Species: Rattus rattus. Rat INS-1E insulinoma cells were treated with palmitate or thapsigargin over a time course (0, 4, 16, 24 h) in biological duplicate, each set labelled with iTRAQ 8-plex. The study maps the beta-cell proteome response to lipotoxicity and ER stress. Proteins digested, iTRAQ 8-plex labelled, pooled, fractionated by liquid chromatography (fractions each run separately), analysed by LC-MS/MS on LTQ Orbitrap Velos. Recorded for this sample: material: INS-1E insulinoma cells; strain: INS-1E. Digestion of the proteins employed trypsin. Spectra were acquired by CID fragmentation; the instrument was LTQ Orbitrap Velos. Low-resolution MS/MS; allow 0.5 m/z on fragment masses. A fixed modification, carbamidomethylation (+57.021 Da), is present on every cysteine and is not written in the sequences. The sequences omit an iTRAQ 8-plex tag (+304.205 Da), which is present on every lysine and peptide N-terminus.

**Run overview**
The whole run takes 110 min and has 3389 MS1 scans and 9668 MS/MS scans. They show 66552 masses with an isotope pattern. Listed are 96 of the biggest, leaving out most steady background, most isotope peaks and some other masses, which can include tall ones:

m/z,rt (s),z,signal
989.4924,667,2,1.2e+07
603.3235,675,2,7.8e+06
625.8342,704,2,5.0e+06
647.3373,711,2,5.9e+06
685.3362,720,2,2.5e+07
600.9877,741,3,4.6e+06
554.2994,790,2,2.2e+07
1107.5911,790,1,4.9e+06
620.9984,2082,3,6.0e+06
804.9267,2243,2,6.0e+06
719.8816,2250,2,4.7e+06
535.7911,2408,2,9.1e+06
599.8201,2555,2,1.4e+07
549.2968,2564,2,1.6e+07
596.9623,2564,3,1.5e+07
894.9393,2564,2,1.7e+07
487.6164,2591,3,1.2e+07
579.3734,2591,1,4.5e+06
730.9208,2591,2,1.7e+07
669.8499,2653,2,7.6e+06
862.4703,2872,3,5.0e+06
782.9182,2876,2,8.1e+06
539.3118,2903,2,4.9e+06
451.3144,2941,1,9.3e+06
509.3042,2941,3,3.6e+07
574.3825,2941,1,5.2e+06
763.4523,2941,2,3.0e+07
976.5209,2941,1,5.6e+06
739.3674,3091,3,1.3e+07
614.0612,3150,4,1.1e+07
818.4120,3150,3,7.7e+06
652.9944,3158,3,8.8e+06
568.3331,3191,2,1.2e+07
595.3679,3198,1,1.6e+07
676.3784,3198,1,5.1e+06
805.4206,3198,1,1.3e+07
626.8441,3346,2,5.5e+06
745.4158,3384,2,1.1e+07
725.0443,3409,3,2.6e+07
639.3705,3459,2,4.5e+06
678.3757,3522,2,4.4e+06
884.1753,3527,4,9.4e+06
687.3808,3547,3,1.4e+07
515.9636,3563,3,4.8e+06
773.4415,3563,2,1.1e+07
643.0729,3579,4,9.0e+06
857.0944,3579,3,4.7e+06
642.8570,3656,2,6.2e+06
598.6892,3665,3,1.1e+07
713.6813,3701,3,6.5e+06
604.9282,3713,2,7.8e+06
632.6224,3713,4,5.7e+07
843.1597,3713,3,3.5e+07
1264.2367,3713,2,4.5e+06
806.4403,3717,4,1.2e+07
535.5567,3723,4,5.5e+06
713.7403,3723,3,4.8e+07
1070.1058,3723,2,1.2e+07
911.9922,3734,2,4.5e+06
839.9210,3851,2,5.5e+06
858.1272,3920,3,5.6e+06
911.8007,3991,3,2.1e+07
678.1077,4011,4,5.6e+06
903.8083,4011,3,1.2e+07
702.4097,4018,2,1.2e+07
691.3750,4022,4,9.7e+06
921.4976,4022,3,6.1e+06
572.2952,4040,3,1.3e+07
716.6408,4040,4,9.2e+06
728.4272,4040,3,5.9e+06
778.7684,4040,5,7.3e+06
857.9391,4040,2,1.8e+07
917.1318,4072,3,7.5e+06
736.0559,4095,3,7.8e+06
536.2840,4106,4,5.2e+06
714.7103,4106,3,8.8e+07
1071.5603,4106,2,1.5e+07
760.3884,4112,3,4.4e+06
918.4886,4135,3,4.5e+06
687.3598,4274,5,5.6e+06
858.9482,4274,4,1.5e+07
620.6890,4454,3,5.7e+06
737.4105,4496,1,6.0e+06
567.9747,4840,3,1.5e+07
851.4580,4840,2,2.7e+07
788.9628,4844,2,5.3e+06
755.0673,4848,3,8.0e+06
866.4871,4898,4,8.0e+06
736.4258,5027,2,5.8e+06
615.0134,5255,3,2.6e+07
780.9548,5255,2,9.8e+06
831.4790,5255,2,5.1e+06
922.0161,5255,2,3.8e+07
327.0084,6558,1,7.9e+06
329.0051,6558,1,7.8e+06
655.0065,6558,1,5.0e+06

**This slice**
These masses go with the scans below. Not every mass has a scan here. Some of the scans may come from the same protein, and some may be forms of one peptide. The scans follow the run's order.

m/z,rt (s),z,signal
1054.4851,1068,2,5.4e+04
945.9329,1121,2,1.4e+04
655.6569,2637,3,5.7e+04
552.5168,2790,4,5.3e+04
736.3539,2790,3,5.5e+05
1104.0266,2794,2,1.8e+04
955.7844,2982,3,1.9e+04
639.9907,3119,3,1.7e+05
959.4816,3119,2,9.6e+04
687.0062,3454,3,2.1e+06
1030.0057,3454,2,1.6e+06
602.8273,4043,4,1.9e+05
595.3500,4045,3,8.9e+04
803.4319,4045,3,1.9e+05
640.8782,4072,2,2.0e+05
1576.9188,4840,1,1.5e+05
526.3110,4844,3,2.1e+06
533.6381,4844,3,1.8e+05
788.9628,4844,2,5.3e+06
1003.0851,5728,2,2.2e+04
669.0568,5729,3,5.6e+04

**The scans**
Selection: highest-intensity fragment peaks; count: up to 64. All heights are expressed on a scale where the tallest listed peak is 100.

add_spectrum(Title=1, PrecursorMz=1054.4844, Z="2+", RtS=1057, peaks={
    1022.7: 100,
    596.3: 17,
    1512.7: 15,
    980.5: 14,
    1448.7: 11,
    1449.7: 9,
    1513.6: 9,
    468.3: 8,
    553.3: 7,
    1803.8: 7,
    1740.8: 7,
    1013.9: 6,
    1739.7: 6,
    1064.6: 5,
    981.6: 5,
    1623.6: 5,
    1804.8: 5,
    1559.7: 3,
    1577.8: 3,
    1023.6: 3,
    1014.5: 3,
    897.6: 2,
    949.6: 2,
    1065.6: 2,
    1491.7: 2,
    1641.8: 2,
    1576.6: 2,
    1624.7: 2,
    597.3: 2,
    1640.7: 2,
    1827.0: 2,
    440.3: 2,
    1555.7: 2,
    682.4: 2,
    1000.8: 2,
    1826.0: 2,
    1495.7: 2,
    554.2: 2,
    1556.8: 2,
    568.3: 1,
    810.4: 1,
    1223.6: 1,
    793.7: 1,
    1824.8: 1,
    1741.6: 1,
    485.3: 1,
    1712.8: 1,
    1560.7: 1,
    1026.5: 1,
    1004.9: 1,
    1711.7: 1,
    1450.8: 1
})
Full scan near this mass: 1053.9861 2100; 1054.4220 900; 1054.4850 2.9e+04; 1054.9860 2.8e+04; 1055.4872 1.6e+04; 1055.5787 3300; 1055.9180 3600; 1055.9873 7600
Best candidate: YQPQQDM[Oxidation]SQEGYGTR
Certainty: secure, 99%
Source protein: AT-rich interaction domain 1B (Arid1b, A0ABK0M6J6, Rattus norvegicus)
Ion assignments: 596.3 is b2+, 1512.7 is y13+, 1513.6 is y13+ 13C, 468.3 is b1+, 553.3 is y5+, 1064.6 is b6+, 1623.6 is y14-NH3+, 897.6 is y8+, 949.6 is b5+, 1065.6 is b6+ 13C, 1624.7 is y14-NH3+ 13C, 597.3 is b2+ 13C, 1555.7 is b10+, 682.4 is y6+, 554.2 is y5+ 13C, 1556.8 is b10+ 13C, 1026.5 is y9-H2O+

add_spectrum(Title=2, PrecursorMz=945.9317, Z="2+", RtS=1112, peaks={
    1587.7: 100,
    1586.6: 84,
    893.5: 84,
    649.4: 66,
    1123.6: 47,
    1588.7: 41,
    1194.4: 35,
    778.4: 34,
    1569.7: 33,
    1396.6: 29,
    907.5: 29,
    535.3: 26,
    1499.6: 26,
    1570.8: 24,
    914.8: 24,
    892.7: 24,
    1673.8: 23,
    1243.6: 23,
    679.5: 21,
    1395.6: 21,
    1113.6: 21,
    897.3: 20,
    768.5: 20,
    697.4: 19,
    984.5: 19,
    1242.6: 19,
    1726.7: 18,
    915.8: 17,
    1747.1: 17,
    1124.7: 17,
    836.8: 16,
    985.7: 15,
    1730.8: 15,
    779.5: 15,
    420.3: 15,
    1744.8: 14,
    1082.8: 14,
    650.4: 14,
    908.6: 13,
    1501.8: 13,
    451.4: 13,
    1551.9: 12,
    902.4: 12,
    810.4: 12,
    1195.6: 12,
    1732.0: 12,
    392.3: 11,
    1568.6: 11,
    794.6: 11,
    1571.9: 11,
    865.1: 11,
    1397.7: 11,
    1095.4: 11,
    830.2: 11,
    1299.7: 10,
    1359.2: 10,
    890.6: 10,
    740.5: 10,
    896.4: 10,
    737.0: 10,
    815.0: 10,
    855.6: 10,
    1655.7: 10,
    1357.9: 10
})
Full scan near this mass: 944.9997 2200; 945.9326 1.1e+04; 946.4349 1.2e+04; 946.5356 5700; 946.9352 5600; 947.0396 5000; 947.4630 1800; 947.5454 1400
Best candidate: SSW[Dioxidation]ASEEEGSSAATR
Certainty: probable, 90%
Source protein: Huntingtin (Htt, G3V9P7, Rattus norvegicus)
Ion assignments: 649.4 is y7+, 1123.6 is y11+, 1194.4 is y12+, 778.4 is y8+, 907.5 is y9+, 1499.6 is y14+, 679.5 is b3-H2O+, 1395.6 is y13-NH3+, 1113.6 is b7+, 768.5 is b4+, 697.4 is b3+, 984.5 is b6+, 1242.6 is b8+, 1124.7 is y11+ 13C, 985.7 is b6+ 13C, 779.5 is y8+ 13C, 650.4 is y7+ 13C, 908.6 is y9+ 13C, 451.4 is a2+, 392.3 is b1+, 1299.7 is b9+, 740.5 is a4+

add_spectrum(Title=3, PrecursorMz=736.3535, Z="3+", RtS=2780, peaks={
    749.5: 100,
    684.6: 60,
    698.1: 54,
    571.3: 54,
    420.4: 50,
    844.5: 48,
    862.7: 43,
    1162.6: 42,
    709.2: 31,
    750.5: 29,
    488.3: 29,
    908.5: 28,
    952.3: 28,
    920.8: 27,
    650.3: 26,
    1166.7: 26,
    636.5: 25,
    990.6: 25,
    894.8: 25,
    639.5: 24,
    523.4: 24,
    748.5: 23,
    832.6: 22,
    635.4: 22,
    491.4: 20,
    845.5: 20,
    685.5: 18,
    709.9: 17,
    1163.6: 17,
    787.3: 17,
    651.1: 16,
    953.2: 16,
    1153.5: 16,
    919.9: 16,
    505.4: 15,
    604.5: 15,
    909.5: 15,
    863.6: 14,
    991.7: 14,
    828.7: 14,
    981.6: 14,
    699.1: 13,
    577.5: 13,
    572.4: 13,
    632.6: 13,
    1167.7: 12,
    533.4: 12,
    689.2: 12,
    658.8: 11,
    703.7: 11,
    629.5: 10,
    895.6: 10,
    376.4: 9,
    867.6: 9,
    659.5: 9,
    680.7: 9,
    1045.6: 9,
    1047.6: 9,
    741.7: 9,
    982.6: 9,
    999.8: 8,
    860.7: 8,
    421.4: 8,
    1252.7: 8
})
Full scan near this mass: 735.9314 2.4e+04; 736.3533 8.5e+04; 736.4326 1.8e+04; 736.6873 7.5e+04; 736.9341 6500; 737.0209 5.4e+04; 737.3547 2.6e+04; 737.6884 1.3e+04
Best candidate: DLTDLQGDHCIM[Oxidation]GQQR
Certainty: secure, 99%
Source protein: Sortilin-related VPS10 domain containing receptor 2 (Sorcs2, D3ZW09, Rattus norvegicus)
Ion assignments: 749.5 is b4+, 420.4 is b1+, 844.5 is b5-H2O+, 862.7 is b5+, 1162.6 is b8+, 750.5 is b4+ 13C, 488.3 is y4+, 908.5 is y7+, 990.6 is b6+, 894.8 is y15++, 523.4 is y8++, 748.5 is y6+, 635.4 is y5+, 845.5 is b5-H2O+ 13C, 1163.6 is b8+ 13C, 787.3 is b11++ or y13++, 505.4 is a2+, 909.5 is y7+ 13C, 863.6 is b5+ 13C, 991.7 is b6+ 13C, 533.4 is b2+, 1045.6 is y8+, 1047.6 is b7+, 860.7 is b12++, 421.4 is b1+ 13C

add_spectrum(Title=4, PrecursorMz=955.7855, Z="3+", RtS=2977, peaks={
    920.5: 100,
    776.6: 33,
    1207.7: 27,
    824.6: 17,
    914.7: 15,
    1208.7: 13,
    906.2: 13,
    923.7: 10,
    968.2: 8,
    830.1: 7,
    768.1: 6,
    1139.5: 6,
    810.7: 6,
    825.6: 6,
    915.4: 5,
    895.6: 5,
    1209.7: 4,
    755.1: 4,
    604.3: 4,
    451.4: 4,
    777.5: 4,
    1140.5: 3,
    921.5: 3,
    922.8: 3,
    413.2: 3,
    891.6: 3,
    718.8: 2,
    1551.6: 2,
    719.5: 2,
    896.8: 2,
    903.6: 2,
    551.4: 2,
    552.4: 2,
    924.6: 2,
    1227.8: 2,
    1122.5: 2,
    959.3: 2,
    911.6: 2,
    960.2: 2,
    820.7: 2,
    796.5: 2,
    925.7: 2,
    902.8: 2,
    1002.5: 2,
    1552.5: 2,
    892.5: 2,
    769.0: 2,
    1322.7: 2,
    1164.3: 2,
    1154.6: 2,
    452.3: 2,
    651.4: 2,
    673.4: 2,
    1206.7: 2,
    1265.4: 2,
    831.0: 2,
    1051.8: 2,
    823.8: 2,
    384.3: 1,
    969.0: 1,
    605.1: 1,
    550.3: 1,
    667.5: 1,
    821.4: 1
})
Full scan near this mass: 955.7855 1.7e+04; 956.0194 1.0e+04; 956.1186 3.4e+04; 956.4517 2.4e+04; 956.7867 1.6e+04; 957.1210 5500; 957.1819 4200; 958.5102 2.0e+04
Best candidate: MSDYSTGGPPP[Oxidation]GPPPPAGGGGGAAGAGGGPP
Certainty: outside chance, 30%
Close rivals: M[Oxidation]SDYSTGGPPPGPPPPAGGGGGAAGAGGGPP - outside chance, 20%
The peaks do not settle the modification site.
Source protein: Far upstream element-binding protein 2 (Khsrp, Q99PF5, Rattus norvegicus), if the peptide is right
Ion assignments under the best match: 824.6 is y22-H2O++

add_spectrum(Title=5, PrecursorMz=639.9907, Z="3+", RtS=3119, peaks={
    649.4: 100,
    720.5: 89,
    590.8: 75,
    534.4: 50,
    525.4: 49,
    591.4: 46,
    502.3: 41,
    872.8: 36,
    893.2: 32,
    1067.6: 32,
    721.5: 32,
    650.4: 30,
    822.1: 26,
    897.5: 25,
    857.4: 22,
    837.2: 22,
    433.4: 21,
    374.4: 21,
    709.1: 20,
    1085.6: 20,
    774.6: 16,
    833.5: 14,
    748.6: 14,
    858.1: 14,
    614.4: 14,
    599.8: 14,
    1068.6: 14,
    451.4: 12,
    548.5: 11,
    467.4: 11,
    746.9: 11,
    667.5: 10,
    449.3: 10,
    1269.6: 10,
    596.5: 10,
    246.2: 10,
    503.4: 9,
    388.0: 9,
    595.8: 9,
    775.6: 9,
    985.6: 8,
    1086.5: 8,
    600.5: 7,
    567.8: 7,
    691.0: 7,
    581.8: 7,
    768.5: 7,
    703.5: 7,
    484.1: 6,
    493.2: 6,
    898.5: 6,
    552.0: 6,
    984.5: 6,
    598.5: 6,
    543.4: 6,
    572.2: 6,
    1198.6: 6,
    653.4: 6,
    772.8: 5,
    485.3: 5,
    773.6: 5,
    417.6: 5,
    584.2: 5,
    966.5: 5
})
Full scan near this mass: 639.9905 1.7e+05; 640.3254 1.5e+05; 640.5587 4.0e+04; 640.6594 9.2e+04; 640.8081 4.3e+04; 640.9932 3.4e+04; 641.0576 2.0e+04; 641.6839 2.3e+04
Best candidate: QYGDESTLAFQQAR
Certainty: secure, 99%
Source protein: Phosphatidylinositol 4-kinase alpha (Pi4ka, O08662, Rattus norvegicus)
Ion assignments: 649.4 is y5+, 720.5 is y6+, 590.8 is b8-H2O++, 534.4 is b7-H2O++, 502.3 is y4+, 872.8 is b13++, 1067.6 is b7-H2O+, 721.5 is y6+ 13C, 650.4 is y5+ 13C, 897.5 is b5+, 837.2 is b12++, 433.4 is b1+, 374.4 is y3+, 709.1 is b10++, 1085.6 is b7+, 833.5 is y7+, 599.8 is b8++, 1068.6 is b7-H2O+ 13C, 449.3 is b5++, 1269.6 is b9+, 596.5 is b2+, 246.2 is y2+, 503.4 is y4+ 13C, 1086.5 is b7+ 13C, 768.5 is b4+, 703.5 is y6-NH3+, 898.5 is b5+ 13C, 984.5 is b6+, 543.4 is b7++, 1198.6 is b8+, 653.4 is b3+, 417.6 is y7++, 966.5 is b6-H2O+

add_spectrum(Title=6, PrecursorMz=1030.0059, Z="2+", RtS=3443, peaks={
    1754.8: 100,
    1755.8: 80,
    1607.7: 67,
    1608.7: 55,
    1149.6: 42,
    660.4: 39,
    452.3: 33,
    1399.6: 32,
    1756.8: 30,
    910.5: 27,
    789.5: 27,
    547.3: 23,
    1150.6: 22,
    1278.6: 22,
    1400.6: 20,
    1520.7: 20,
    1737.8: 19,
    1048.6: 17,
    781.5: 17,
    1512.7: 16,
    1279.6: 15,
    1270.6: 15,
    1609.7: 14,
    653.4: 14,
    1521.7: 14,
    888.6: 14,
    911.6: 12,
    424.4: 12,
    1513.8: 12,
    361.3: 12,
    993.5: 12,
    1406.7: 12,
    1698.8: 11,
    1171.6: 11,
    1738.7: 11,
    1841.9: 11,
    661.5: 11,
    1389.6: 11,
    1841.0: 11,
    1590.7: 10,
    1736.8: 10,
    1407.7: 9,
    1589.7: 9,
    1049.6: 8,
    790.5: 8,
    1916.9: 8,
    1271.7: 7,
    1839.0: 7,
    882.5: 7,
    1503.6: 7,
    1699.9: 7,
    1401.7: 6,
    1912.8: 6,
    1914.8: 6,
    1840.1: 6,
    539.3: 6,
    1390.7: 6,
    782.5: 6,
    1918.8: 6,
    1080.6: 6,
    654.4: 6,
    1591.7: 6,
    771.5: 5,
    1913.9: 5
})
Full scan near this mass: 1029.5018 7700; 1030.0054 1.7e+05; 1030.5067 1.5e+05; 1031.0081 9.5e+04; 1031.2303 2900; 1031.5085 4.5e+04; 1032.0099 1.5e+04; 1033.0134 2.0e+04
Best candidate: FSNQETCVEIGESVR
Certainty: secure, 99%
Source protein: Ribose-phosphate pyrophosphokinase 1 (Prps1, P60892, Rattus norvegicus)
Ion assignments: 1607.7 is y14+, 1608.7 is y14+ 13C, 1149.6 is y10+, 660.4 is y6+, 452.3 is b1+, 1399.6 is b9+, 910.5 is b5+, 789.5 is y7+, 547.3 is y5+, 1150.6 is y10+ 13C, 1278.6 is y11+, 1400.6 is b9+ 13C, 1520.7 is y13+, 1048.6 is y9+, 781.5 is b4+, 1512.7 is b10+, 1279.6 is y11+ 13C, 1270.6 is b8+, 653.4 is b3+, 1521.7 is y13+ 13C, 888.6 is y8+, 911.6 is b5+ 13C, 424.4 is a1+, 1513.8 is b10+ 13C, 361.3 is y3+, 993.5 is b6-H2O+, 1406.7 is y12+, 1698.8 is b12+, 1171.6 is b7+, 661.5 is y6+ 13C, 1389.6 is y12-NH3+, 1590.7 is y14-NH3+, 1407.7 is y12+ 13C, 1589.7 is y14-H2O+, 1049.6 is y9+ 13C, 790.5 is y7+ 13C, 1271.7 is b8+ 13C, 882.5 is a5+, 1503.6 is y13-NH3+, 1699.9 is b12+ 13C, 539.3 is b2+, 1390.7 is y12-NH3+ 13C, 782.5 is b4+ 13C, 654.4 is b3+ 13C, 1591.7 is y14-NH3+ 13C, 771.5 is y7-H2O+

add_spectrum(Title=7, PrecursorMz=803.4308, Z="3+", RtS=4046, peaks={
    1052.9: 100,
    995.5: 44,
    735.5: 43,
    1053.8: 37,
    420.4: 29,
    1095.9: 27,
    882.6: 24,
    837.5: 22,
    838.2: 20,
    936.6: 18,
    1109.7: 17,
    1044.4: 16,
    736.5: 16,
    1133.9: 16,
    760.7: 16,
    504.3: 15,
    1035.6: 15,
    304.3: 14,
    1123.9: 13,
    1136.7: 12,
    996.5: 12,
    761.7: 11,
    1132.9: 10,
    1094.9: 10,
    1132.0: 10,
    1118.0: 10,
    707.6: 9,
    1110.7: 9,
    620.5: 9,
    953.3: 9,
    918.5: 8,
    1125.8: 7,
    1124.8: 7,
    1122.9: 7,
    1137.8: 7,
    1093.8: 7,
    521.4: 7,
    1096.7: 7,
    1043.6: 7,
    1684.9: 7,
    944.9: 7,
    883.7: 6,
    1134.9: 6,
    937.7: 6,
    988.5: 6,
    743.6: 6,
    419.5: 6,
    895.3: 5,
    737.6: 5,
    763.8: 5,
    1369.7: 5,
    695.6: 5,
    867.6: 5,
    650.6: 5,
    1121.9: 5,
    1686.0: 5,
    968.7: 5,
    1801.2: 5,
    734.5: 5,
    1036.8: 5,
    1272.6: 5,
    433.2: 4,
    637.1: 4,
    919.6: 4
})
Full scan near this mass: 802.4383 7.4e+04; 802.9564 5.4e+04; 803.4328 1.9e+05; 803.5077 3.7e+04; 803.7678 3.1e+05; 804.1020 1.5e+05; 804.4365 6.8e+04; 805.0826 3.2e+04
Best candidate: DTVDFLNYTVKAEER
Certainty: secure, 99%
Source protein: Epidermal growth factor receptor kinase substrate 8 (Eps8, F1M3L7, Rattus norvegicus)
Ion assignments: 1052.9 is b13++, 995.5 is y14++, 735.5 is b4+, 420.4 is b1+, 882.6 is b5+, 837.5 is y11++, 936.6 is y5+, 1109.7 is b7+, 1044.4 is b13-H2O++, 736.5 is b4+ 13C, 504.3 is y4+, 1035.6 is y6+, 304.3 is y2+, 1136.7 is y7+, 1118.0 is b14++, 707.6 is y9++, 1110.7 is b7+ 13C, 620.5 is b3+, 953.3 is b11++, 1137.8 is y7+ 13C, 521.4 is b2+, 883.7 is b5+ 13C, 937.7 is y5+ 13C, 895.3 is y12++, 650.6 is y8++, 1036.8 is y6+ 13C, 1272.6 is b8+, 433.2 is y3+, 637.1 is b8++

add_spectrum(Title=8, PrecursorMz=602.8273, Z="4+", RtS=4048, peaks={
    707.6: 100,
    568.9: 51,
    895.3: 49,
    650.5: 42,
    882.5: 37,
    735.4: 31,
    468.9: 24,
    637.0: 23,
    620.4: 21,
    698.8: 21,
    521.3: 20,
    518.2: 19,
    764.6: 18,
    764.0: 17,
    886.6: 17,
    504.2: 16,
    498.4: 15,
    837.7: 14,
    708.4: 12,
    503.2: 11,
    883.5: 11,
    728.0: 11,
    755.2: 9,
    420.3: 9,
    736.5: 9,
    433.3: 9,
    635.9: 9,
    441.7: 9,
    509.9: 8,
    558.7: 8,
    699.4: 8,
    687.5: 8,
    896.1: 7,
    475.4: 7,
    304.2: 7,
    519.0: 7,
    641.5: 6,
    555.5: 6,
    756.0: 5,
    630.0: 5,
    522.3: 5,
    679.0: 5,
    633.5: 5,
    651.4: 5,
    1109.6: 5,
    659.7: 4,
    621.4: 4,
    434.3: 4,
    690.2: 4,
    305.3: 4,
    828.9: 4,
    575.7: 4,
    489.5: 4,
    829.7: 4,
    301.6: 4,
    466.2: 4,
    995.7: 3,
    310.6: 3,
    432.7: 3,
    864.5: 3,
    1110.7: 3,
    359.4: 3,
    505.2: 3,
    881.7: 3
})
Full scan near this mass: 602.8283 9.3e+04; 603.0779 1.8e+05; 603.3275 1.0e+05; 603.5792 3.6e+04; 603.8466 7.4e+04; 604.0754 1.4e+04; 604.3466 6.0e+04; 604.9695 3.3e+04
The same neutral mass as scan 7, at another charge and at about the same time. Recurring here: that scan's b8++, y2+, y3+, y4+, y8++, y9++, y11++ and y12++.
Best candidate: DTVDFLNYTVKAEER
Certainty: secure, 99%
Source protein: Epidermal growth factor receptor kinase substrate 8 (Eps8, F1M3L7, Rattus norvegicus)
Ion assignments: 707.6 is y9++, 568.9 is y7++, 895.3 is y12++, 650.5 is y8++, 882.5 is b5+, 735.4 is b4+, 468.9 is y5++, 637.0 is b8++, 620.4 is b3+, 521.3 is b2+, 764.0 is y10++, 504.2 is y4+, 498.4 is b6++, 837.7 is y11++, 503.2 is b2-H2O+, 883.5 is b5+ 13C, 728.0 is b10-H2O++, 755.2 is y10-H2O++, 420.3 is b1+, 736.5 is b4+ 13C, 433.3 is y3+, 441.7 is b5++, 687.5 is b9++, 304.2 is y2+, 555.5 is b7++, 522.3 is b2+ 13C, 1109.6 is b7+, 621.4 is b3+ 13C, 864.5 is b5-H2O+, 1110.7 is b7+ 13C, 505.2 is y4+ 13C

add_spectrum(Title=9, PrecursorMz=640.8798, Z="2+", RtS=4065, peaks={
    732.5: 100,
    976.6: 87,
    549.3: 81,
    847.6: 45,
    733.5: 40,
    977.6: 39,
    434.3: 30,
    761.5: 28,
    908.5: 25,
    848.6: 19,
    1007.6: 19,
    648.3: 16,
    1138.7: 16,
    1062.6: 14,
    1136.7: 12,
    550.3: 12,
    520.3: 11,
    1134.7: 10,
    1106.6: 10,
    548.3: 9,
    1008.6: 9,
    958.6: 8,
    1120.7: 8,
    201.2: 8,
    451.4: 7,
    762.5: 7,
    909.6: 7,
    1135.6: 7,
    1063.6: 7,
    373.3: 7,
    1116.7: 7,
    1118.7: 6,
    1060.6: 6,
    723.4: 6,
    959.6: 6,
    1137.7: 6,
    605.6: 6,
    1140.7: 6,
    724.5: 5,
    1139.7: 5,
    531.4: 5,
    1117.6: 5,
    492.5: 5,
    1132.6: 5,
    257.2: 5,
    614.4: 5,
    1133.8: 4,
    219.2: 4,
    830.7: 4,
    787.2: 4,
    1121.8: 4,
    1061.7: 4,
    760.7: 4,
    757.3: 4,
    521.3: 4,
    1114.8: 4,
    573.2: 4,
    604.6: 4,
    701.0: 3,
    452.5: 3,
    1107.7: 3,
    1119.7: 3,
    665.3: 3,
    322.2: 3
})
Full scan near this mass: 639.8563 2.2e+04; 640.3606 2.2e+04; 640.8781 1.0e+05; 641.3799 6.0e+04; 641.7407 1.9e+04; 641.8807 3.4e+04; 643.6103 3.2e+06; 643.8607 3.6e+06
Best candidate: EDVLFVVR
Certainty: secure, 99%
Source protein: Sortilin-related VPS10 domain containing receptor 2 (Sorcs2, D3ZW09, Rattus norvegicus)
Ion assignments: 732.5 is y6+, 549.3 is b2+, 847.6 is y7+, 733.5 is y6+ 13C, 434.3 is b1+, 761.5 is b4+, 908.5 is b5+, 848.6 is y7+ 13C, 1007.6 is b6+, 648.3 is b3+, 550.3 is b2+ 13C, 520.3 is y4+, 1106.6 is b7+, 1008.6 is b6+ 13C, 762.5 is b4+ 13C, 909.6 is b5+ 13C, 373.3 is y3+, 531.4 is b2-H2O+, 257.2 is y2-NH3+, 1107.7 is b7+ 13C

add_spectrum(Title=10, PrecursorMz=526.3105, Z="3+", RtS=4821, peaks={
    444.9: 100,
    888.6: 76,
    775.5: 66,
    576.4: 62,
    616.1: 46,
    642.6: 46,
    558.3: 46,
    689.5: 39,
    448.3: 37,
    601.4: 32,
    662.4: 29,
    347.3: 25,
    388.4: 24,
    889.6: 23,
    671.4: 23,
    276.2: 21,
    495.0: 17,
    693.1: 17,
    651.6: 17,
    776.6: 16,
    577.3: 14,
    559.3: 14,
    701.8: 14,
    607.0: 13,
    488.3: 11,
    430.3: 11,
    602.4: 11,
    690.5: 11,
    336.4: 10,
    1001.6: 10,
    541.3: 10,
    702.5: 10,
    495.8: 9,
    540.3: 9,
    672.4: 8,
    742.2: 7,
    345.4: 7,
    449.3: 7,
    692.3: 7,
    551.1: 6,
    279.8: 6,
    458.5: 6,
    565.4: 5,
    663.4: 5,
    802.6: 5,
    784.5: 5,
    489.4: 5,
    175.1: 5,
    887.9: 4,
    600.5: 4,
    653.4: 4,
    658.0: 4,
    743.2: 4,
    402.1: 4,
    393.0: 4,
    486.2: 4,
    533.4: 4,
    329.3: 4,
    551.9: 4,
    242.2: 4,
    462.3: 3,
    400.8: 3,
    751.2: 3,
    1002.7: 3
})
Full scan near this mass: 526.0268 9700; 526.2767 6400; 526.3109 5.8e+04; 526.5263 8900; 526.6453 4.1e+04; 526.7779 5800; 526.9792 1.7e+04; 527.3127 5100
Best candidate: DLELLIQTATR
Certainty: secure, 99%
Source protein: Nucleobindin-1 (Nucb1, Q63083, Rattus norvegicus)
Ion assignments: 444.9 is b5++, 888.6 is b5+, 775.5 is b4+, 576.4 is y5+, 616.1 is b8++, 642.6 is b9-H2O++, 689.5 is y6+, 448.3 is y4+, 662.4 is b3+, 347.3 is y3+, 388.4 is b4++, 889.6 is b5+ 13C, 671.4 is y6-H2O+, 276.2 is y2+, 693.1 is b10-H2O++, 651.6 is b9++, 776.6 is b4+ 13C, 577.3 is y5+ 13C, 701.8 is b10++, 607.0 is b8-H2O++, 430.3 is y4-H2O+, 690.5 is y6+ 13C, 336.4 is y6-H2O++, 1001.6 is b6+, 672.4 is y6-H2O+ 13C, 345.4 is y6++, 279.8 is y5-H2O++, 458.5 is y8++, 565.4 is b7++, 663.4 is b3+ 13C, 802.6 is y7+, 784.5 is y7-H2O+, 175.1 is y1+, 402.1 is y7++, 533.4 is b2+, 329.3 is y3-H2O+, 1002.7 is b6+ 13C

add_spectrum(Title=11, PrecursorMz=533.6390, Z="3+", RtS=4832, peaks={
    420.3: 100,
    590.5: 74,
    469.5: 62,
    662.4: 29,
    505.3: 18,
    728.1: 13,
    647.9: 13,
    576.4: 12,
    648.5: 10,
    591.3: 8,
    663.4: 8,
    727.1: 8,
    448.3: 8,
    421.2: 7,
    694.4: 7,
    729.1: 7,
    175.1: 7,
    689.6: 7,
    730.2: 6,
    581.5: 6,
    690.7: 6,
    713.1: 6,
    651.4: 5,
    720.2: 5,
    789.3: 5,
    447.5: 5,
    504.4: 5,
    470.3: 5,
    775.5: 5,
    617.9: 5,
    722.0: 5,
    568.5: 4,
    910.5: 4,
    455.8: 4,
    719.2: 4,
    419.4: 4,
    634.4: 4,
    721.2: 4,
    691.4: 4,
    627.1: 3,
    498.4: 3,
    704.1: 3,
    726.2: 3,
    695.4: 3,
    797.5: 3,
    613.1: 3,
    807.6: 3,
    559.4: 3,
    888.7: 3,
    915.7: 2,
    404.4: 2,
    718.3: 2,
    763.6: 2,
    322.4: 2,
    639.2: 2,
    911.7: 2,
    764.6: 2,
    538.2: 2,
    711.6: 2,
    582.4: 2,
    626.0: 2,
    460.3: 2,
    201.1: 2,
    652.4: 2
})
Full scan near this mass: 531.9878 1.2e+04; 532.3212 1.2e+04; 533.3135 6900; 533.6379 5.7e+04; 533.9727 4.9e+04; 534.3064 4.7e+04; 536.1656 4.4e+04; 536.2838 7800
Relative to scan 10, the neutral mass is about 21.99 Da heavier. The peaks in common include scan 10's y1+, y4+ and y5+. Moved by the same mass, divided by the ion's charge: scan 10's b4+ to 797.5, b5+ to 910.5, b5++ to 455.8, b9++ to 662.4.
Best candidate: DLELLIQTATR with a sodium ion in place of a proton (+21.982 Da) (unlocalised)
Certainty: favoured, 75%
Source protein: Nucleobindin-1 (Nucb1, Q63083, Rattus norvegicus), if the peptide is right
Ion assignments: 420.3 is b1+, 590.5 is y10++, 662.4 is b9++, 505.3 is a2+, 576.4 is y5+, 448.3 is y4+, 421.2 is b1+ 13C, 175.1 is y1+, 910.5 is b5+, 455.8 is b5++, 797.5 is b4+, 915.7 is y8+, 911.7 is b5+ 13C

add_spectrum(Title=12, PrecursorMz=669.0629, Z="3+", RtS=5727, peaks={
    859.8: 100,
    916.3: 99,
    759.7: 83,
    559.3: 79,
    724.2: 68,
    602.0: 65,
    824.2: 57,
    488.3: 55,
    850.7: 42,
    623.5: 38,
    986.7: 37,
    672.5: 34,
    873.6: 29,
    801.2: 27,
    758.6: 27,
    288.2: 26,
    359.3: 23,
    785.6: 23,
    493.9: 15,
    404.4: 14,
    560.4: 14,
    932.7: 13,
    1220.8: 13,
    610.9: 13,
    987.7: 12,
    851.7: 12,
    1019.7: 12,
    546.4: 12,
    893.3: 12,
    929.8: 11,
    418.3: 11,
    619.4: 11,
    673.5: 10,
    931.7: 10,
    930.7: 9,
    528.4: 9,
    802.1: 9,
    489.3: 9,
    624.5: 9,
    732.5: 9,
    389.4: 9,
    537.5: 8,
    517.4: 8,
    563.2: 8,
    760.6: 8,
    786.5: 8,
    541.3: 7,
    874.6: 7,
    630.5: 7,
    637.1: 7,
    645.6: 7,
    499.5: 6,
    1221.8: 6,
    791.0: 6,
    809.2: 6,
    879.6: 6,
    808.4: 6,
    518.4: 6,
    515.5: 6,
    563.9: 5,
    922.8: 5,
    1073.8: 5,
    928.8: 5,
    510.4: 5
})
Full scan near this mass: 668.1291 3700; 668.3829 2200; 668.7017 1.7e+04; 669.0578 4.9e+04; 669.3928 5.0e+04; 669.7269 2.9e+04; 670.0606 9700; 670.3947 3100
Best candidate: IQVIDISM[Oxidation]ILAEAIR
Certainty: probable, 90%
Source protein: Ribose-phosphate pyrophosphokinase 1 (Prps1, P60892, Rattus norvegicus) (or a close relative)
Ion assignments: 859.8 is b13++, 916.3 is b14++, 759.7 is b11++, 559.3 is y5+, 724.2 is b10++, 602.0 is b8-H2O++, 824.2 is b12++, 488.3 is y4+, 850.7 is b13-H2O++, 986.7 is b6+, 672.5 is y6+, 873.6 is b5+, 758.6 is b4+, 288.2 is y2+, 359.3 is y3+, 785.6 is y7+, 493.9 is b6++, 560.4 is y5+ 13C, 932.7 is y8+, 1220.8 is b8+, 610.9 is b8++, 987.7 is b6+ 13C, 1019.7 is y9+, 546.4 is b2+, 418.3 is b1+, 673.5 is y6+ 13C, 528.4 is b2-H2O+ or b7-H2O++, 489.3 is y4+ 13C, 537.5 is b7++, 786.5 is y7+ 13C, 541.3 is y5-H2O+, 874.6 is b5+ 13C, 645.6 is b3+, 1221.8 is b8+ 13C, 1073.8 is b7+, 510.4 is y9++

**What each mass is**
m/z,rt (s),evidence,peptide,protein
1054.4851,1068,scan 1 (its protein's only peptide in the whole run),YQPQQDM[Oxidation]SQEGYGTR,Arid1b (rests on one peptide)
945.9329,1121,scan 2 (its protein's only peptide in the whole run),SSW[Dioxidation]ASEEEGSSAATR,Htt (rests on one peptide)
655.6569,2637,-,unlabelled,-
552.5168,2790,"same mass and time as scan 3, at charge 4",DLTDLQGDHCIM[Oxidation]GQQR,Sorcs2
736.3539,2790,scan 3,DLTDLQGDHCIM[Oxidation]GQQR,Sorcs2
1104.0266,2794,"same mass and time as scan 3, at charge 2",DLTDLQGDHCIM[Oxidation]GQQR,Sorcs2
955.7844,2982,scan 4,MSDYSTGGPPP[Oxidation]GPPPPAGGGGGAAGAGGGPP (only a guess),"Khsrp, if the peptide is right"
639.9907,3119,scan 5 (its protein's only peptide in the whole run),QYGDESTLAFQQAR,Pi4ka (rests on one peptide)
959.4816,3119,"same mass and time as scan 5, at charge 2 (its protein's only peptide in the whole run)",QYGDESTLAFQQAR,Pi4ka (rests on one peptide)
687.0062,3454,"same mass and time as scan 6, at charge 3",FSNQETCVEIGESVR,Prps1
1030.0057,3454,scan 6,FSNQETCVEIGESVR,Prps1
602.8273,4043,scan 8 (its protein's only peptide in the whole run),DTVDFLNYTVKAEER,Eps8 (rests on one peptide)
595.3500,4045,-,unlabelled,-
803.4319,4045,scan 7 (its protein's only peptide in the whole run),DTVDFLNYTVKAEER,Eps8 (rests on one peptide)
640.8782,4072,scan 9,EDVLFVVR,Sorcs2
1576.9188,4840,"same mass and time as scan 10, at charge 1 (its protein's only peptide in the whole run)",DLELLIQTATR,Nucb1 (rests on one peptide)
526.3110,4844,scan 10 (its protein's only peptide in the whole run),DLELLIQTATR,Nucb1 (rests on one peptide)
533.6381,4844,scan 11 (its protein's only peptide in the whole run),DLELLIQTATR with a sodium ion in place of a proton (+21.982 Da) (unlocalised) (uncertain),"Nucb1, if the peptide is right (rests on one peptide)"
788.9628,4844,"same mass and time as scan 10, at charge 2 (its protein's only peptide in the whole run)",DLELLIQTATR,Nucb1 (rests on one peptide)
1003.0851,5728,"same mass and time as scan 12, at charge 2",IQVIDISM[Oxidation]ILAEAIR,Prps1 (or a close relative)
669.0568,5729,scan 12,IQVIDISM[Oxidation]ILAEAIR,Prps1 (or a close relative)

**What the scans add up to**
- Scans 3 and 9: 2 peptides of Sortilin-related VPS10 domain containing receptor 2 (Sorcs2, D3ZW09, Rattus norvegicus). These scans cover residues 663-678 and 803-810 of its 1164 residues.
- Scans 6 and 12: 2 peptides of Ribose-phosphate pyrophosphokinase 1 (Prps1, P60892, Rattus norvegicus). These scans cover residues 35-49 and 287-301 of its 318 residues. 1 of the peptides could also come from a close relative.